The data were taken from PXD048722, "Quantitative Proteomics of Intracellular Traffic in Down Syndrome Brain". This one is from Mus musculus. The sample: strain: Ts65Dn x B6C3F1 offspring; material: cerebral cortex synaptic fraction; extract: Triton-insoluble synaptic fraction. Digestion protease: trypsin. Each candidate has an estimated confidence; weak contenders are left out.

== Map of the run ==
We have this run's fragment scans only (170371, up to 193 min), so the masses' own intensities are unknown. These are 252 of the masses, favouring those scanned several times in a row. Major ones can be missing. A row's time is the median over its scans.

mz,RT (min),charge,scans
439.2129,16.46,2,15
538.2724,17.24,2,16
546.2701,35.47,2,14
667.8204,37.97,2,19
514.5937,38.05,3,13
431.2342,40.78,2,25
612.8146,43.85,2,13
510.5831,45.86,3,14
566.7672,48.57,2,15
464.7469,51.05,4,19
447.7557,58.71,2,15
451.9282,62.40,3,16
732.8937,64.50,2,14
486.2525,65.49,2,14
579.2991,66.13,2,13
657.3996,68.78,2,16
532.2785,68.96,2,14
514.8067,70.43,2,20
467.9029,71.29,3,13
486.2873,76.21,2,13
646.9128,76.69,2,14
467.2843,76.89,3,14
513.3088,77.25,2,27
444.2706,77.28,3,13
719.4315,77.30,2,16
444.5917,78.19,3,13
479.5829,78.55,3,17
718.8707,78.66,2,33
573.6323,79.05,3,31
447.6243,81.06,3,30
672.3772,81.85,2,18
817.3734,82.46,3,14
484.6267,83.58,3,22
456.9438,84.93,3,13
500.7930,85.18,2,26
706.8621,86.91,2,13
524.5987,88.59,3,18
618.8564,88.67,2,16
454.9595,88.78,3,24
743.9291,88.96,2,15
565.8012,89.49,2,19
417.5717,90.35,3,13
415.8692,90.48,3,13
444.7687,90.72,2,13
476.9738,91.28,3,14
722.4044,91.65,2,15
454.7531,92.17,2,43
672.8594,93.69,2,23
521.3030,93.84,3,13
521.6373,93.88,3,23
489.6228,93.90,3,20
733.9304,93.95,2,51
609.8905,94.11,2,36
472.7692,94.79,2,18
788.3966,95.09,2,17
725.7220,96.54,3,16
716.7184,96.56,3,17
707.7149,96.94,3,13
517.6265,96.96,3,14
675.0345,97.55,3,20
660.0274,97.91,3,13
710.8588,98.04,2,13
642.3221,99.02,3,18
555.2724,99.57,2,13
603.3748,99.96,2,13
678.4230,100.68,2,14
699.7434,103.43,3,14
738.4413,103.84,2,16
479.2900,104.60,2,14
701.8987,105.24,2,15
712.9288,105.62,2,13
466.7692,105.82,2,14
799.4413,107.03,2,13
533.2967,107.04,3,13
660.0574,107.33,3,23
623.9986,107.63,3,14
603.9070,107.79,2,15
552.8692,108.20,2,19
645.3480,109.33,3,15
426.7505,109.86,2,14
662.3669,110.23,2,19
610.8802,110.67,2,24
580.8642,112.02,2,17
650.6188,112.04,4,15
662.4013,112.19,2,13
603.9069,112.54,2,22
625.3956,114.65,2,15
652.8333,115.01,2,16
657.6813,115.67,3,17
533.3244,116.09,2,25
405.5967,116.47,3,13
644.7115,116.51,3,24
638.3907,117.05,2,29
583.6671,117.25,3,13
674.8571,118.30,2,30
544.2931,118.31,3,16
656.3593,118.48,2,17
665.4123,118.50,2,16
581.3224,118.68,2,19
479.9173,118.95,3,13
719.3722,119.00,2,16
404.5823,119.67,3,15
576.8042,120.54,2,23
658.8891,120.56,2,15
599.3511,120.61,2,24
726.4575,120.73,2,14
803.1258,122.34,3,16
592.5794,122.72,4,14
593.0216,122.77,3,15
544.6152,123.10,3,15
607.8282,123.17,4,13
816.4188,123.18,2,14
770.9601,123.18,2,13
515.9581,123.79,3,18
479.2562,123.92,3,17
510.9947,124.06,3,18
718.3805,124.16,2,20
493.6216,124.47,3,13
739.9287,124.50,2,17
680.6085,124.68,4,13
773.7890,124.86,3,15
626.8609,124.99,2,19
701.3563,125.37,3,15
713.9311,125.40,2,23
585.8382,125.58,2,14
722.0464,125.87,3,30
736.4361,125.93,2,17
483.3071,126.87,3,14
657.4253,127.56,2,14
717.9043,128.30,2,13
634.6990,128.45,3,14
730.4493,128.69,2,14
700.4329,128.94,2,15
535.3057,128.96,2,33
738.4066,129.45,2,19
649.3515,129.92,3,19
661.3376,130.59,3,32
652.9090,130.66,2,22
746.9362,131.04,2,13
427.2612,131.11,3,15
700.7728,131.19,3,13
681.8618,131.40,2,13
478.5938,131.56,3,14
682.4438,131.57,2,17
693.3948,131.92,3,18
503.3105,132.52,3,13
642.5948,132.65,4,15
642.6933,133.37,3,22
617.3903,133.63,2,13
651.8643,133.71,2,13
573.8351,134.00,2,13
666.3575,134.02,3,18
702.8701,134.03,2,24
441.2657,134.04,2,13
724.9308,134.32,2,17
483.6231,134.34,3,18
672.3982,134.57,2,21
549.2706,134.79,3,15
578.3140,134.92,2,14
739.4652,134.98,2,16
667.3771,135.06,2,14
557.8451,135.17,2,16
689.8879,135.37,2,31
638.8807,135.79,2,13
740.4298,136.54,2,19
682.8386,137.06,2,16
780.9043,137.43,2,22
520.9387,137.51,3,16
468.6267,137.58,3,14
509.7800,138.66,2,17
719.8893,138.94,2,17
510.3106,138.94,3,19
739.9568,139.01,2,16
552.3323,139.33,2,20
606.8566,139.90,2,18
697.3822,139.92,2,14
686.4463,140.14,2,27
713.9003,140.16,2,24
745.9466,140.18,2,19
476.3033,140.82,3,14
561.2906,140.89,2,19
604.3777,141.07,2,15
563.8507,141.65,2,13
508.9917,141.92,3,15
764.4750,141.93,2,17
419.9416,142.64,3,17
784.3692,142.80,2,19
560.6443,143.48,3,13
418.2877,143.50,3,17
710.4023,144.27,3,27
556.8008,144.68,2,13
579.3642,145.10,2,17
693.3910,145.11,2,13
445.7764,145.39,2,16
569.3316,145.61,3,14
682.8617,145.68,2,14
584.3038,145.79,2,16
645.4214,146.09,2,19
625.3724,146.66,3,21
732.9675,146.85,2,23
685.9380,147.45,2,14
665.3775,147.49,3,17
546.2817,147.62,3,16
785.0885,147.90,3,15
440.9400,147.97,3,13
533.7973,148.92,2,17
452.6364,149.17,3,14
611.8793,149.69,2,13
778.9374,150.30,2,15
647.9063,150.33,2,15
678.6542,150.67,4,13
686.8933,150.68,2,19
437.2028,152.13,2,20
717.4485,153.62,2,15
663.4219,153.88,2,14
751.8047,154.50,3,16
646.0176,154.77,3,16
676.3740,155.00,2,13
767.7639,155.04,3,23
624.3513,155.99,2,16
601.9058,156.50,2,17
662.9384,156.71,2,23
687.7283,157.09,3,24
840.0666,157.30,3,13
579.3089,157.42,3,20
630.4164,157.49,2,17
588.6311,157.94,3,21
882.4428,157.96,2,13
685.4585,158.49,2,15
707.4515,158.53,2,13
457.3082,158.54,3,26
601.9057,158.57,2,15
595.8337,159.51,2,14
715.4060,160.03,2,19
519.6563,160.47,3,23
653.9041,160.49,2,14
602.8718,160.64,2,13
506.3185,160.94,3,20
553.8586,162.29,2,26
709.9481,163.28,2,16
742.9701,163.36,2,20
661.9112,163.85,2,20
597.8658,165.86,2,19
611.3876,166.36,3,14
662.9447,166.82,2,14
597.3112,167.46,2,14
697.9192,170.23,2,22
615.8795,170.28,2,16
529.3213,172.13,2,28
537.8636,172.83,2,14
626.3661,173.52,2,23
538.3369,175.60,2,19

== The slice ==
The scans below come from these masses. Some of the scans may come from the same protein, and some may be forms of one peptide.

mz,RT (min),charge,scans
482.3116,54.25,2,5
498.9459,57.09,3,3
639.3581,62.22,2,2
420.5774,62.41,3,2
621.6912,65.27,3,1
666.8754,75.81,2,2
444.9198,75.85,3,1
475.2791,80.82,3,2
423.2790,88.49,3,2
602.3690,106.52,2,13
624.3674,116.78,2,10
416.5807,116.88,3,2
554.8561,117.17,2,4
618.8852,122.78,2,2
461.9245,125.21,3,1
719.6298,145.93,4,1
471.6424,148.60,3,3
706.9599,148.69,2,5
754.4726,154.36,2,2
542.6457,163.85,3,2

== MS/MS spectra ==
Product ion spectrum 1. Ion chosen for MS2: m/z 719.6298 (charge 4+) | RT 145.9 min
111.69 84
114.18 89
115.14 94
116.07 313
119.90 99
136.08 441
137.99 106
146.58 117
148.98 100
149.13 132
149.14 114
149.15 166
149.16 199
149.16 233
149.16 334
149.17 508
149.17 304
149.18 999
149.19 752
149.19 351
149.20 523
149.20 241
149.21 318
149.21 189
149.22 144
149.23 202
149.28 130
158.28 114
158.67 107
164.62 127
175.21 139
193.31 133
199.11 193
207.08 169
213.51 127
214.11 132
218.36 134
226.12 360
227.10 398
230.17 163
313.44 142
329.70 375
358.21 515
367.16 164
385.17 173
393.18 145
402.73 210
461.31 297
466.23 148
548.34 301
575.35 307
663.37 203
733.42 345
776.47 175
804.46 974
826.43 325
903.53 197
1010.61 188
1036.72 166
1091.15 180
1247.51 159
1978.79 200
Sequence: [TMTpro]-GVNTGAVGSYIYDK[TMTpro]DPEGTVQP
Confidence: 90%
Source protein: Cysteine-rich protein 2 (Crip2, Q9DCT8)
Explained peaks:
116.07 y1
136.08 immonium Y
226.12 y2-H2O
227.10 y2-NH3
385.17 int PEGT
461.31 b2
575.35 b3
663.37 int DK[TMTpro]D
733.42 b5
804.46 b6
826.43 int YDK[TMTpro]D
903.53 b7

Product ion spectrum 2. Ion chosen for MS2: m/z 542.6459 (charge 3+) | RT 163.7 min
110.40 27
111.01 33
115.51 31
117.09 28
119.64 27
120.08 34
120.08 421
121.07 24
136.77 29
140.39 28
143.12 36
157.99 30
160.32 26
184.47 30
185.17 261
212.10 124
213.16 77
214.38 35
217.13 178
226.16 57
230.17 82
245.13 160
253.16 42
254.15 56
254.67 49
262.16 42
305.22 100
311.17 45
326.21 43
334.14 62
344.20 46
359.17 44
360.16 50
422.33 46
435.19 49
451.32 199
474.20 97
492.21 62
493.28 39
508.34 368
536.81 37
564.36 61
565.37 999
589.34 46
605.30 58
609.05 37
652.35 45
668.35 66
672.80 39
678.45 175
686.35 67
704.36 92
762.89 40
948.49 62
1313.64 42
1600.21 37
Sequence: VLGTAFDPFLGGK[TMTpro]
Confidence: 99%
Source protein: Heat shock protein 105 kDa (Hsph1, Q61699)
Explained peaks:
120.08 immonium F
185.17 a2
213.16 b2
217.13 int PF-CO
226.16 y1++
245.13 int PF
254.67 y2++
305.22 tag ion
334.14 int AFD
360.16 int FDP
435.19 int TAFD
451.32 y1
508.34 y2
565.37 y3
589.34 b6
678.45 y4
686.35 b7-H2O
704.36 b7
948.49 b9

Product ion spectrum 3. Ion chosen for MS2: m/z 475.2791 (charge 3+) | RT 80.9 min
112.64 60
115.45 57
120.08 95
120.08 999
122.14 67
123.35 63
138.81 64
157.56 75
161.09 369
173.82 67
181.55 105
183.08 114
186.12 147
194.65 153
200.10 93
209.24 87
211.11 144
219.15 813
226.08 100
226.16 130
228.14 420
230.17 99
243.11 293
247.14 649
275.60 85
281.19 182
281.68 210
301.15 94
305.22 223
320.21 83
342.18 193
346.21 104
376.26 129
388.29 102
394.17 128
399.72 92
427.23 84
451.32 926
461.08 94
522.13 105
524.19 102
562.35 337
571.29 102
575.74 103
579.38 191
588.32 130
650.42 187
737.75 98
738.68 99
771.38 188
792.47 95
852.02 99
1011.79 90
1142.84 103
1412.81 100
Sequence: FVVQNVSAQK[TMTpro]
Confidence: 99%
Source protein: Heat shock protein 105 kDa (Hsph1, Q61699)
Explained peaks:
120.08 immonium F
200.10 int AQ
219.15 a2
226.16 y1++
228.14 int VQ
243.11 int QN
247.14 b2
281.68 y2-NH3++
301.15 int NVS
305.22 tag ion
342.18 int VQN
346.21 b3
451.32 y1
562.35 y2-NH3
571.29 b5-NH3
579.38 y2
588.32 b5
650.42 y3

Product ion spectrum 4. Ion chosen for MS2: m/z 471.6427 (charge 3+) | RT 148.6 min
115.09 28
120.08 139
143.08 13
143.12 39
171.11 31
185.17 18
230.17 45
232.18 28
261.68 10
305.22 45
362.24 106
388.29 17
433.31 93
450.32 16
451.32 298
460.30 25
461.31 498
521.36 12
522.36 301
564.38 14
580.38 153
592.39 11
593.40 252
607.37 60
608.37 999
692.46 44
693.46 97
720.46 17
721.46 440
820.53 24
Sequence: [TMTpro]-GVFIVAAK[TMTpro]
Confidence: 99%
Source protein: 3-ketoacyl-CoA thiolase, mitochondrial (Acaa2, Q8BWT1)
Explained peaks:
115.09 int AA-CO
120.08 immonium F
143.08 int AA
143.12 int VA-CO
171.11 int VA
261.68 y2++
305.22 tag ion
362.24 b1
433.31 a2
451.32 y1
461.31 b2
522.36 y2
580.38 a3
593.40 y3
608.37 b3
692.46 y4
693.46 a4
721.46 b4
820.53 b5

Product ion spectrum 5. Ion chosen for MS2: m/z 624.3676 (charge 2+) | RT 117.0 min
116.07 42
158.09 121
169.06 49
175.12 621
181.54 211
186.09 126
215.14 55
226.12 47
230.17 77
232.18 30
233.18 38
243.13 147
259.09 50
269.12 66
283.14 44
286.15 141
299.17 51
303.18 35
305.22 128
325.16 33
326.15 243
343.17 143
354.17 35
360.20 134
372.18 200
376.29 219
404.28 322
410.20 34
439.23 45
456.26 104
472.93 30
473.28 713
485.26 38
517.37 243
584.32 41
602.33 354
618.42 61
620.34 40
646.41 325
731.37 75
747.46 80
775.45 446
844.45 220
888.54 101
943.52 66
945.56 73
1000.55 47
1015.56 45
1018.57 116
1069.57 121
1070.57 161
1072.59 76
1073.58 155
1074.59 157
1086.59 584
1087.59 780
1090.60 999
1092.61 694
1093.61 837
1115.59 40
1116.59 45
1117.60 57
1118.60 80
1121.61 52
Sequence: [TMTpro]-VLEELGQR
Confidence: 99%
Source protein: Heat shock protein 105 kDa (Hsph1, Q61699)
Explained peaks:
158.09 y1-NH3
175.12 y1
286.15 y2-NH3
299.17 int LGQ
303.18 y2
305.22 tag ion
343.17 y3-NH3
354.17 int LEE-H2O
360.20 y3
372.18 int LEE
376.29 a1
404.28 b1
456.26 y4-NH3
473.28 y4
485.26 int LEEL
517.37 b2
584.32 y5-H2O
602.33 y5
618.42 a3
646.41 b3
731.37 y6
747.46 a4
775.45 b4
844.45 y7
888.54 b5
945.56 b6

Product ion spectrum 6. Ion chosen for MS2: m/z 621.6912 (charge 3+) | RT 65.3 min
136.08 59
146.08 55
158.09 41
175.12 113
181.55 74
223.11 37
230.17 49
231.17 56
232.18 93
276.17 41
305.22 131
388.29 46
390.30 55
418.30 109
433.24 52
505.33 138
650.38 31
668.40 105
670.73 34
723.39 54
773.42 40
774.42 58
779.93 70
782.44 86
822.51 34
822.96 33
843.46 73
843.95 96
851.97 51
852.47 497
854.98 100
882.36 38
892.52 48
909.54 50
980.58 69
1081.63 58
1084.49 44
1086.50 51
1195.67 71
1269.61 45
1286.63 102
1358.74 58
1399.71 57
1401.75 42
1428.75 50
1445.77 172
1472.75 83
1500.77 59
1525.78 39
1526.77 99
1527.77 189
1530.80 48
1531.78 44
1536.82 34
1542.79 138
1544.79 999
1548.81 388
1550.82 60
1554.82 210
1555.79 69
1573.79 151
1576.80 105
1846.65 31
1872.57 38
Sequence: [TMTpro]-LSYNTASNK[TMTpro]TR
Confidence: 99%
Source protein: Large ribosomal subunit protein eL34 (Rpl34, Q9D1R9)
Explained peaks:
136.08 immonium Y
158.09 y1-NH3
175.12 y1
276.17 y2
305.22 tag ion
390.30 a1
418.30 b1
505.33 b2
650.38 b3-H2O
668.40 b3
723.39 y10++
782.44 b4
822.51 y4
892.52 y5-NH3
909.54 y5
980.58 y6
1081.63 y7
1195.67 y8
1358.74 y9
1428.75 y10-NH3
1445.77 y10

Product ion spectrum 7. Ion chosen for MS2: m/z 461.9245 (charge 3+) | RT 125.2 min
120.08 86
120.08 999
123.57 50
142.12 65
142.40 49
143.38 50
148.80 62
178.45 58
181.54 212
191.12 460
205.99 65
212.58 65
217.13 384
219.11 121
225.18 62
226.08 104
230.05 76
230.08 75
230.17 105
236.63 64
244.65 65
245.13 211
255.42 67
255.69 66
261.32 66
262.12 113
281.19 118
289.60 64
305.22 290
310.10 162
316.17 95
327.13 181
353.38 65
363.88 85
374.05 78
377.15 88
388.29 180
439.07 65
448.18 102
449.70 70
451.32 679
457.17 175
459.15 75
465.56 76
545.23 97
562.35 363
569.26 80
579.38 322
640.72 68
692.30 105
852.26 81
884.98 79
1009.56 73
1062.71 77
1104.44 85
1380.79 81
Sequence: AFNDPFIQK[TMTpro]
Confidence: 99%
Source protein: Heat shock protein 105 kDa (Hsph1, Q61699)
Explained peaks:
120.08 immonium F
191.12 a2
217.13 int PF-CO
219.11 b2
230.08 int ND
245.13 int PF
262.12 int FN
305.22 tag ion
327.13 int NDP
377.15 int FND
448.18 b4
451.32 y1
545.23 b5
562.35 y2-NH3
579.38 y2
692.30 b6

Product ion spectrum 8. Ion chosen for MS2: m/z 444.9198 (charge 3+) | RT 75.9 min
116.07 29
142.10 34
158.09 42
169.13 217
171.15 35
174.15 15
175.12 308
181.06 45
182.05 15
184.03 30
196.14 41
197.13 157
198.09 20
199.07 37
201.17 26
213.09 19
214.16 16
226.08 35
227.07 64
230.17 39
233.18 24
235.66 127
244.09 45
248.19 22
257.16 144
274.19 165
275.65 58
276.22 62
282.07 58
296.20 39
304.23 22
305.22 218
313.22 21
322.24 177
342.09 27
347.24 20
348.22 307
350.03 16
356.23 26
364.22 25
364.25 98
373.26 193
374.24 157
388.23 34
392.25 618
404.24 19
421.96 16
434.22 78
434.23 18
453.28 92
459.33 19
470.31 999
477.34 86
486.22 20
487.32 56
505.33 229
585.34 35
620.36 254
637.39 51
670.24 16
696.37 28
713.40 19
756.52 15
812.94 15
Sequence: [TMTpro]-SLDQDPVVR
Confidence: 99%
Source protein: Heat shock protein 105 kDa (Hsph1, Q61699)
Explained peaks:
158.09 y1-NH3
169.13 int PV-CO
175.12 y1
197.13 int PV
213.09 int DP
235.66 y4++
244.09 int DQ
257.16 y2-NH3
274.19 y2
296.20 int PVV
305.22 tag ion
356.23 y3-NH3
364.25 a1
373.26 y3
392.25 b1
453.28 y4-NH3
470.31 y4
477.34 a2
487.32 b2-H2O
505.33 b2
585.34 y5
620.36 b3
696.37 y6-NH3
713.40 y6

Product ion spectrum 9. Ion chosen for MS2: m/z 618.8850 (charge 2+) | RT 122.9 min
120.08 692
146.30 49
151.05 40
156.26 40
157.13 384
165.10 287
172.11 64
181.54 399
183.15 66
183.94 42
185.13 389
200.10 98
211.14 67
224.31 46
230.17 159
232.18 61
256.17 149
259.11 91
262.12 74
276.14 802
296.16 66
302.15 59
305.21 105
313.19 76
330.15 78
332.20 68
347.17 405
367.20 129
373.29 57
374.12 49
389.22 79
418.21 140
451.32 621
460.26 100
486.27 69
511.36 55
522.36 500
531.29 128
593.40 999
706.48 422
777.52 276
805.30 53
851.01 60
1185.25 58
Sequence: AIFQAIAAK[TMTpro]
Confidence: 99%
Source protein: 6-phosphogluconate dehydrogenase, decarboxylating (Pgd, Q9DCD0)
Explained peaks:
120.08 immonium F
157.13 a2
172.11 int QA-CO
185.13 b2
200.10 int QA
256.17 int AIA
276.14 int FQ
305.21 tag ion
313.19 int QAI
332.20 b3
347.17 int FQA
389.22 int IFQ
451.32 y1
460.26 b4
522.36 y2
531.29 b5
593.40 y3
706.48 y4
777.52 y5

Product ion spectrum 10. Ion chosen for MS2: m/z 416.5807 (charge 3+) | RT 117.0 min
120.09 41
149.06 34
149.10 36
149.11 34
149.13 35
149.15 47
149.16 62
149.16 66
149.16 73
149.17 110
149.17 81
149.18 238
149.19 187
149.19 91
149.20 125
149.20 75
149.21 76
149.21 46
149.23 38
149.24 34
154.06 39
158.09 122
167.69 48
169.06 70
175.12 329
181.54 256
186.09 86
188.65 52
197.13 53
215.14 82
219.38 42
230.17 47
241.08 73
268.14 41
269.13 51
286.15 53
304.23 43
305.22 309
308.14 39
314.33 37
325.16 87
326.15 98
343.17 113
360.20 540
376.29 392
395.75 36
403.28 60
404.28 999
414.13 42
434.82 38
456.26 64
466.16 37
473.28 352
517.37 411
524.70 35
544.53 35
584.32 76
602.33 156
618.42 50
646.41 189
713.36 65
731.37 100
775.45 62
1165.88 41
Same neutral mass as scan 5, at another charge and at about the same time. Recurring here: that scan's b2, b3, b4, y1, y3, y4, y5 and y6.
Sequence: [TMTpro]-VLEELGQR
Confidence: 99%
Source protein: Heat shock protein 105 kDa (Hsph1, Q61699)
Explained peaks:
158.09 y1-NH3
175.12 y1
186.09 int GQ
286.15 y2-NH3
305.22 tag ion
343.17 y3-NH3
360.20 y3
376.29 a1
404.28 b1
456.26 y4-NH3
473.28 y4
517.37 b2
584.32 y5-H2O
602.33 y5
618.42 a3
646.41 b3
713.36 y6-H2O
731.37 y6
775.45 b4

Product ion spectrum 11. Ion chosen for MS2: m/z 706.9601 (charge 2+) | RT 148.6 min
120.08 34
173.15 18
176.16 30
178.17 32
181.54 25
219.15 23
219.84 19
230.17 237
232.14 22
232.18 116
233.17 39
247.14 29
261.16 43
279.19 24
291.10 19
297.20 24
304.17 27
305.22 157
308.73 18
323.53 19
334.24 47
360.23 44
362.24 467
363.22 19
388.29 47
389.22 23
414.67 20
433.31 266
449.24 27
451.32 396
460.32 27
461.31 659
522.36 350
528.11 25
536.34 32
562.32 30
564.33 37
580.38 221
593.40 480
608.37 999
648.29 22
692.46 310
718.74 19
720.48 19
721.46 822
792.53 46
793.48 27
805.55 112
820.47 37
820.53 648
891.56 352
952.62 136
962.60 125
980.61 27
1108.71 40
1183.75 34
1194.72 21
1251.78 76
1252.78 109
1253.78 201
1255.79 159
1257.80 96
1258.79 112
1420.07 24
Same neutral mass as scan 4, at another charge and at about the same time. The peaks in common include that scan's b2, b3, b4, b5, y1, y2, y3 and y4.
Sequence: [TMTpro]-GVFIVAAK[TMTpro]
Confidence: 99%
Source protein: 3-ketoacyl-CoA thiolase, mitochondrial (Acaa2, Q8BWT1)
Explained peaks:
120.08 immonium F
219.15 int VF-CO
233.17 int FI-CO
247.14 int VF
261.16 int FI
305.22 tag ion
334.24 a1
360.23 int VFI
362.24 b1
433.31 a2
451.32 y1
461.31 b2
522.36 y2
580.38 a3
593.40 y3
608.37 b3
692.46 y4
721.46 b4
792.53 a5
805.55 y5
820.53 b5
891.56 b6
952.62 y6
962.60 b7

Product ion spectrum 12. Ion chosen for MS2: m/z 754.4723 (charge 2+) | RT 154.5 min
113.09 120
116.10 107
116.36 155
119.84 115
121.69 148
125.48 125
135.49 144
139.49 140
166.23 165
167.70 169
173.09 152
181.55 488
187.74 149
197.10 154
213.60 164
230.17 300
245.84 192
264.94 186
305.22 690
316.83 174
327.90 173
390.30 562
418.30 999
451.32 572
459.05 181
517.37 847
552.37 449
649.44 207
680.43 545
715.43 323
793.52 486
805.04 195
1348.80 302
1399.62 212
Sequence: [TMTpro]-IVYLYTK[TMTpro]
Confidence: 99%
Source protein: Large ribosomal subunit protein eL34 (Rpl34, Q9D1R9)
Explained peaks:
305.22 tag ion
390.30 a1
418.30 b1
451.32 y1
517.37 b2
552.37 y2
680.43 b3
715.43 y3
793.52 b4

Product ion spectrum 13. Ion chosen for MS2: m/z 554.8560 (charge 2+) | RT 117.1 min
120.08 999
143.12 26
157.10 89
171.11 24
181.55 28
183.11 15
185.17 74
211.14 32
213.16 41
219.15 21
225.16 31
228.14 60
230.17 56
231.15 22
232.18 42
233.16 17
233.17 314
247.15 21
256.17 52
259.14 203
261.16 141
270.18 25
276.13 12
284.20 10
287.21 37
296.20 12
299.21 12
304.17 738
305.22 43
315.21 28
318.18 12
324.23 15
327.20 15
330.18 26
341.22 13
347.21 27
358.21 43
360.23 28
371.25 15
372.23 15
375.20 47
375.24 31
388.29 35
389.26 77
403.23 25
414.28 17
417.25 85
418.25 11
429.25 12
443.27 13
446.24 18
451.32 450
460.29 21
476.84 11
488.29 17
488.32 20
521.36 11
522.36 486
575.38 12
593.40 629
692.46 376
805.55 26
Compared with scan 11, the neutral mass is about 304.21 Da lighter. Shared peaks include scan 11's y1, y2, y3, y4 and y5. Moved by the same mass: scan 11's b2 to 157.10, b3 to 304.17, b4 to 417.25.
Sequence: GVFIVAAK[TMTpro]
Confidence: 99%
Source protein: 3-ketoacyl-CoA thiolase, mitochondrial (Acaa2, Q8BWT1)
Explained peaks:
120.08 immonium F
143.12 int VA-CO
157.10 b2
171.11 int VA
185.17 int IV-CO
213.16 int IV
219.15 int VF-CO
233.17 int FI-CO
247.15 int VF
261.16 int FI
284.20 int IVA
304.17 b3
305.22 tag ion
360.23 int VFI
389.26 a4
417.25 b4
451.32 y1
522.36 y2
575.38 y3-H2O
593.40 y3
692.46 y4
805.55 y5

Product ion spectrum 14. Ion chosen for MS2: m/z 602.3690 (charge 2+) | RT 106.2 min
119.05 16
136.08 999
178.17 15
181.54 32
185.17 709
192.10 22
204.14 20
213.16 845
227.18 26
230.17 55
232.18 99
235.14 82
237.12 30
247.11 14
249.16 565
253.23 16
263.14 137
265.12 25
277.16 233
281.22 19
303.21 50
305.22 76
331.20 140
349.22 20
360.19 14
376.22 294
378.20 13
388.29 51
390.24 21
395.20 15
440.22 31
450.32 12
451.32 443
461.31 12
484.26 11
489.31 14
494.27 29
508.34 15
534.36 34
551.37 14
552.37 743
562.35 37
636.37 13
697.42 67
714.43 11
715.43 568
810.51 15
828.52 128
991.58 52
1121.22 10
Against scan 12, this peptide measures about 304.21 Da lighter. The peaks in common include scan 12's y1, y2 and y3. Moved by the same mass: that scan's b2 to 213.16, b3 to 376.22, b4 to 489.31.
Sequence: IVYLYTK[TMTpro]
Confidence: 98%
Source protein: Large ribosomal subunit protein eL34 (Rpl34, Q9D1R9)
Explained peaks:
136.08 immonium Y
185.17 a2
213.16 b2
235.14 int VY-CO
237.12 int YT-CO
247.11 int YT-H2O
249.16 int YL-CO
263.14 int VY
265.12 int YT
277.16 int YL
305.22 tag ion
360.19 int LYT-H2O
376.22 b3
378.20 int LYT
440.22 int YLY
451.32 y1
461.31 a4
489.31 b4
534.36 y2-H2O
552.37 y2
697.42 y3-H2O
715.43 y3
810.51 y4-H2O
828.52 y4
991.58 y5

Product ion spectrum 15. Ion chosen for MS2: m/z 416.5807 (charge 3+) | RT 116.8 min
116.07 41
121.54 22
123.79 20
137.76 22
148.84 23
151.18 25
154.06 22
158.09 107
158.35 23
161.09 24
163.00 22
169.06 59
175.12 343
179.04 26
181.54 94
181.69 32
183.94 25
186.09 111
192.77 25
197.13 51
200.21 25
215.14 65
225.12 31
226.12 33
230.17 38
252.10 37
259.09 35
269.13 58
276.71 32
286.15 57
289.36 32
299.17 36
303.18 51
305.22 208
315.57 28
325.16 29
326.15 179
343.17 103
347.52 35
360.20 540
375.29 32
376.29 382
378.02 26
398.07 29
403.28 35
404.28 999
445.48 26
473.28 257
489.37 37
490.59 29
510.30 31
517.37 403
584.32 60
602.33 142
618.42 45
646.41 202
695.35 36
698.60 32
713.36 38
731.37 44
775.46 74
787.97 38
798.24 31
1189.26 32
Same precursor as scan 10 and at about the same time. The peaks in common include scan 10's b2, b3, b4, y1, y3, y4, y5 and y6.
Sequence: [TMTpro]-VLEELGQR
Confidence: 99%
Source protein: Heat shock protein 105 kDa (Hsph1, Q61699)
Explained peaks:
158.09 y1-NH3
175.12 y1
186.09 int GQ
259.09 int EE
286.15 y2-NH3
299.17 int LGQ
303.18 y2
305.22 tag ion
343.17 y3-NH3
360.20 y3
376.29 a1
404.28 b1
473.28 y4
489.37 a2
517.37 b2
584.32 y5-H2O
602.33 y5
618.42 a3
646.41 b3
713.36 y6-H2O
731.37 y6
775.46 b4

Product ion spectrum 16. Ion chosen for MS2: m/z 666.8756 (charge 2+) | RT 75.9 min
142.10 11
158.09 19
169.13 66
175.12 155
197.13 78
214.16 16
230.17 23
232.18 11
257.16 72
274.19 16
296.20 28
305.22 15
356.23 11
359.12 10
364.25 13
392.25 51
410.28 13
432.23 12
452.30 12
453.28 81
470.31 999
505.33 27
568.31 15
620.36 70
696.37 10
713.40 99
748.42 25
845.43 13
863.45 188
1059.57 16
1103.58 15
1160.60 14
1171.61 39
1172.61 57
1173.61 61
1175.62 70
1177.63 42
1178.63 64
Same neutral mass as scan 8, at another charge and at about the same time. Recurring here: scan 8's b1, b2, b3, y1, y2, y4 and y6.
Sequence: [TMTpro]-SLDQDPVVR
Confidence: 99%
Source protein: Heat shock protein 105 kDa (Hsph1, Q61699)
Explained peaks:
158.09 y1-NH3
169.13 int PV-CO
175.12 y1
197.13 int PV
257.16 y2-NH3
274.19 y2
296.20 int PVV
305.22 tag ion
356.23 y3-NH3
359.12 int DQD
364.25 a1
392.25 b1
452.30 y4-H2O
453.28 y4-NH3
470.31 y4
505.33 b2
568.31 y5-NH3
620.36 b3
696.37 y6-NH3
713.40 y6
748.42 b4
845.43 b5-H2O
863.45 b5
1059.57 b7

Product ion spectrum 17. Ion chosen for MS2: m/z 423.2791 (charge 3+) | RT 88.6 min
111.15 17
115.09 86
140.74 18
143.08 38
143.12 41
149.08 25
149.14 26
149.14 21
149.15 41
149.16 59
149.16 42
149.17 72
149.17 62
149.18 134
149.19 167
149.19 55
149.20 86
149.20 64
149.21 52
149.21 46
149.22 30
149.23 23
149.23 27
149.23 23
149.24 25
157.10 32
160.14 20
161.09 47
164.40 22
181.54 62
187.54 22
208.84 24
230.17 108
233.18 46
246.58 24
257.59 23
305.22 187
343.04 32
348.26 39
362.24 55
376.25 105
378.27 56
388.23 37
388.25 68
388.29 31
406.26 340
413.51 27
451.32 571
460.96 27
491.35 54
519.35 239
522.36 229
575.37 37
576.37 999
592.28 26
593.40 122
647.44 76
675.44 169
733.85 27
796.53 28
Sequence: [TMTpro]-TIGVAAK[TMTpro]
Confidence: 98%
Source protein: Heat shock protein 105 kDa (Hsph1, Q61699)
Explained peaks:
115.09 int AA-CO
143.08 int AA
157.10 int GV
305.22 tag ion
378.27 a1
406.26 b1
451.32 y1
491.35 a2
519.35 b2
522.36 y2
576.37 b3
593.40 y3
647.44 a4
675.44 b4

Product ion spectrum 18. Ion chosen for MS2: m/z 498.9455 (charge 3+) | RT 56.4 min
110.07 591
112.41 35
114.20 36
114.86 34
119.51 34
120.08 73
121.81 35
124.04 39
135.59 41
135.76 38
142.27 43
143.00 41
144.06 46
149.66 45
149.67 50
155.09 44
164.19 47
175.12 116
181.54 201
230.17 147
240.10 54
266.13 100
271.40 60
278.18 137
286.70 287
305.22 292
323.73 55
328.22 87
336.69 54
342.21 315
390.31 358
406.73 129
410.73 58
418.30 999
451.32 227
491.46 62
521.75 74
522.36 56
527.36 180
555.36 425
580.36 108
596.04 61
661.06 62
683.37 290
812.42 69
Sequence: [TMTpro]-LHQECEK[TMTpro]
Confidence: 99%
Source protein: Heat shock protein 105 kDa (Hsph1, Q61699)
Explained peaks:
110.07 immonium H
266.13 int HQ
278.18 b2++
305.22 tag ion
342.21 b3++
390.31 a1
406.73 b4++
418.30 b1
451.32 y1
527.36 a2
555.36 b2
580.36 y2
683.37 y3
812.42 y4

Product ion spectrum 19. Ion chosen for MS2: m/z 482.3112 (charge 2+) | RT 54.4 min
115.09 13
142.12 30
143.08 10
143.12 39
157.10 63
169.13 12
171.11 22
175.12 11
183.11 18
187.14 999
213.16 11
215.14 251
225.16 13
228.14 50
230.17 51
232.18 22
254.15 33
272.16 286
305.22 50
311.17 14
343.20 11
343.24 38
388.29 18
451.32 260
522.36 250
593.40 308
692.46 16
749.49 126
Relative to scan 17, this peptide measures about 304.21 Da lighter. The peaks in common include that scan's y1, y2 and y3. Moved by the same mass: that scan's b2 to 215.14, b3 to 272.16.
Sequence: TIGVAAK[TMTpro]
Confidence: 98%
Source protein: Heat shock protein 105 kDa (Hsph1, Q61699)
Explained peaks:
115.09 int AA-CO
143.08 int AA
143.12 int IG-CO
157.10 int GV
171.11 int IG
187.14 a2
215.14 b2
228.14 int GVA
254.15 b3-H2O
272.16 b3
305.22 tag ion
451.32 y1
522.36 y2
593.40 y3
692.46 y4
749.49 y5

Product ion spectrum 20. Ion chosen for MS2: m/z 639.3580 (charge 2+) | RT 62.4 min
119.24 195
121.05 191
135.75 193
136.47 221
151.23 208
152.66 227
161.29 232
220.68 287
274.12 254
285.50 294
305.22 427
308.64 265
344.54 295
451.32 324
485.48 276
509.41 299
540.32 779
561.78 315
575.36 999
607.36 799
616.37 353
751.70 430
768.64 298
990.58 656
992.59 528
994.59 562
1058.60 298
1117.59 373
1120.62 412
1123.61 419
Sequence: unassigned

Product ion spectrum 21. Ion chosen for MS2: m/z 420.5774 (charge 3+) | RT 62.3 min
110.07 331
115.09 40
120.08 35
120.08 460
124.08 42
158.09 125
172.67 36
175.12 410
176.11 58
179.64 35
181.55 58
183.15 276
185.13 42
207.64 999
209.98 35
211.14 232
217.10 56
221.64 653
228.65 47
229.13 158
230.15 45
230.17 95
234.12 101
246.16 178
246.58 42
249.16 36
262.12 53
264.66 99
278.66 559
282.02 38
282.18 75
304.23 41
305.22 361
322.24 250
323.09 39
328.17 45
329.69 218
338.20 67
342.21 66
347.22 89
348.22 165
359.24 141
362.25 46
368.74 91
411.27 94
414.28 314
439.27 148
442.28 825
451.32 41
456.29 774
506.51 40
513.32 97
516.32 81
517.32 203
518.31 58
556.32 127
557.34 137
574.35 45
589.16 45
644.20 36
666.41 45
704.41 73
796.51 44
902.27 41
Sequence: [TMTpro]-HNFTPLAR
Confidence: 99%
Source protein: 3-ketoacyl-CoA thiolase, mitochondrial (Acaa2, Q8BWT1)
Explained peaks:
110.07 immonium H
120.08 immonium F
158.09 y1-NH3
175.12 y1
183.15 int PL-CO
185.13 int LA
211.14 int PL
221.64 b1++
228.65 y4++
229.13 y2-NH3
234.12 int NF-CO
246.16 y2
262.12 int NF
278.66 b2++
282.18 int PLA
305.22 tag ion
342.21 y3-NH3
359.24 y3
414.28 a1
439.27 y4-NH3
442.28 b1
456.29 y4
556.32 b2
557.34 y5
704.41 y6

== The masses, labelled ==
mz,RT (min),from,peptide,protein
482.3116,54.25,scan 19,TIGVAAK[TMTpro],Hsph1
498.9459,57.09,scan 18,[TMTpro]-LHQECEK[TMTpro],Hsph1
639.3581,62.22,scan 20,unassigned,-
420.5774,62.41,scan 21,[TMTpro]-HNFTPLAR,Acaa2
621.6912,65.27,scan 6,[TMTpro]-LSYNTASNK[TMTpro]TR,Rpl34
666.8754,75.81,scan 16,[TMTpro]-SLDQDPVVR,Hsph1
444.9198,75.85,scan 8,[TMTpro]-SLDQDPVVR,Hsph1
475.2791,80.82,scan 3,FVVQNVSAQK[TMTpro],Hsph1
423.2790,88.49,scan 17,[TMTpro]-TIGVAAK[TMTpro],Hsph1
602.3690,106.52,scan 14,IVYLYTK[TMTpro],Rpl34
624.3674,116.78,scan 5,[TMTpro]-VLEELGQR,Hsph1
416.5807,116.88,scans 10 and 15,[TMTpro]-VLEELGQR,Hsph1
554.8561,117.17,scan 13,GVFIVAAK[TMTpro],Acaa2
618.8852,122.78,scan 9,AIFQAIAAK[TMTpro],Pgd
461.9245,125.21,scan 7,AFNDPFIQK[TMTpro],Hsph1
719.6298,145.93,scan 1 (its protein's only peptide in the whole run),[TMTpro]-GVNTGAVGSYIYDK[TMTpro]DPEGTVQP,Crip2 (rests on one peptide)
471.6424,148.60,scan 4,[TMTpro]-GVFIVAAK[TMTpro],Acaa2
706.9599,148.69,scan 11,[TMTpro]-GVFIVAAK[TMTpro],Acaa2
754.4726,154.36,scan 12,[TMTpro]-IVYLYTK[TMTpro],Rpl34
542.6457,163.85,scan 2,VLGTAFDPFLGGK[TMTpro],Hsph1

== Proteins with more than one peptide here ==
- Scans 2, 3, 5, 7, 8, 10, 15, 16, 17, 18 and 19: 7 peptides of Heat shock protein 105 kDa (Hsph1, Q61699). These scans cover residues 47-53, 74-82, 222-234, 266-272, 462-471, 716-723 and 774-782 of its 858 residues.
- Scans 4, 11, 13 and 21: 2 peptides of 3-ketoacyl-CoA thiolase, mitochondrial (Acaa2, Q8BWT1). These scans cover residues 6-13 and 271-278 of its 397 residues.
- Scans 6, 12 and 14: 2 peptides of Large ribosomal subunit protein eL34 (Rpl34, Q9D1R9). These scans cover residues 11-21 and 30-36 of its 117 residues.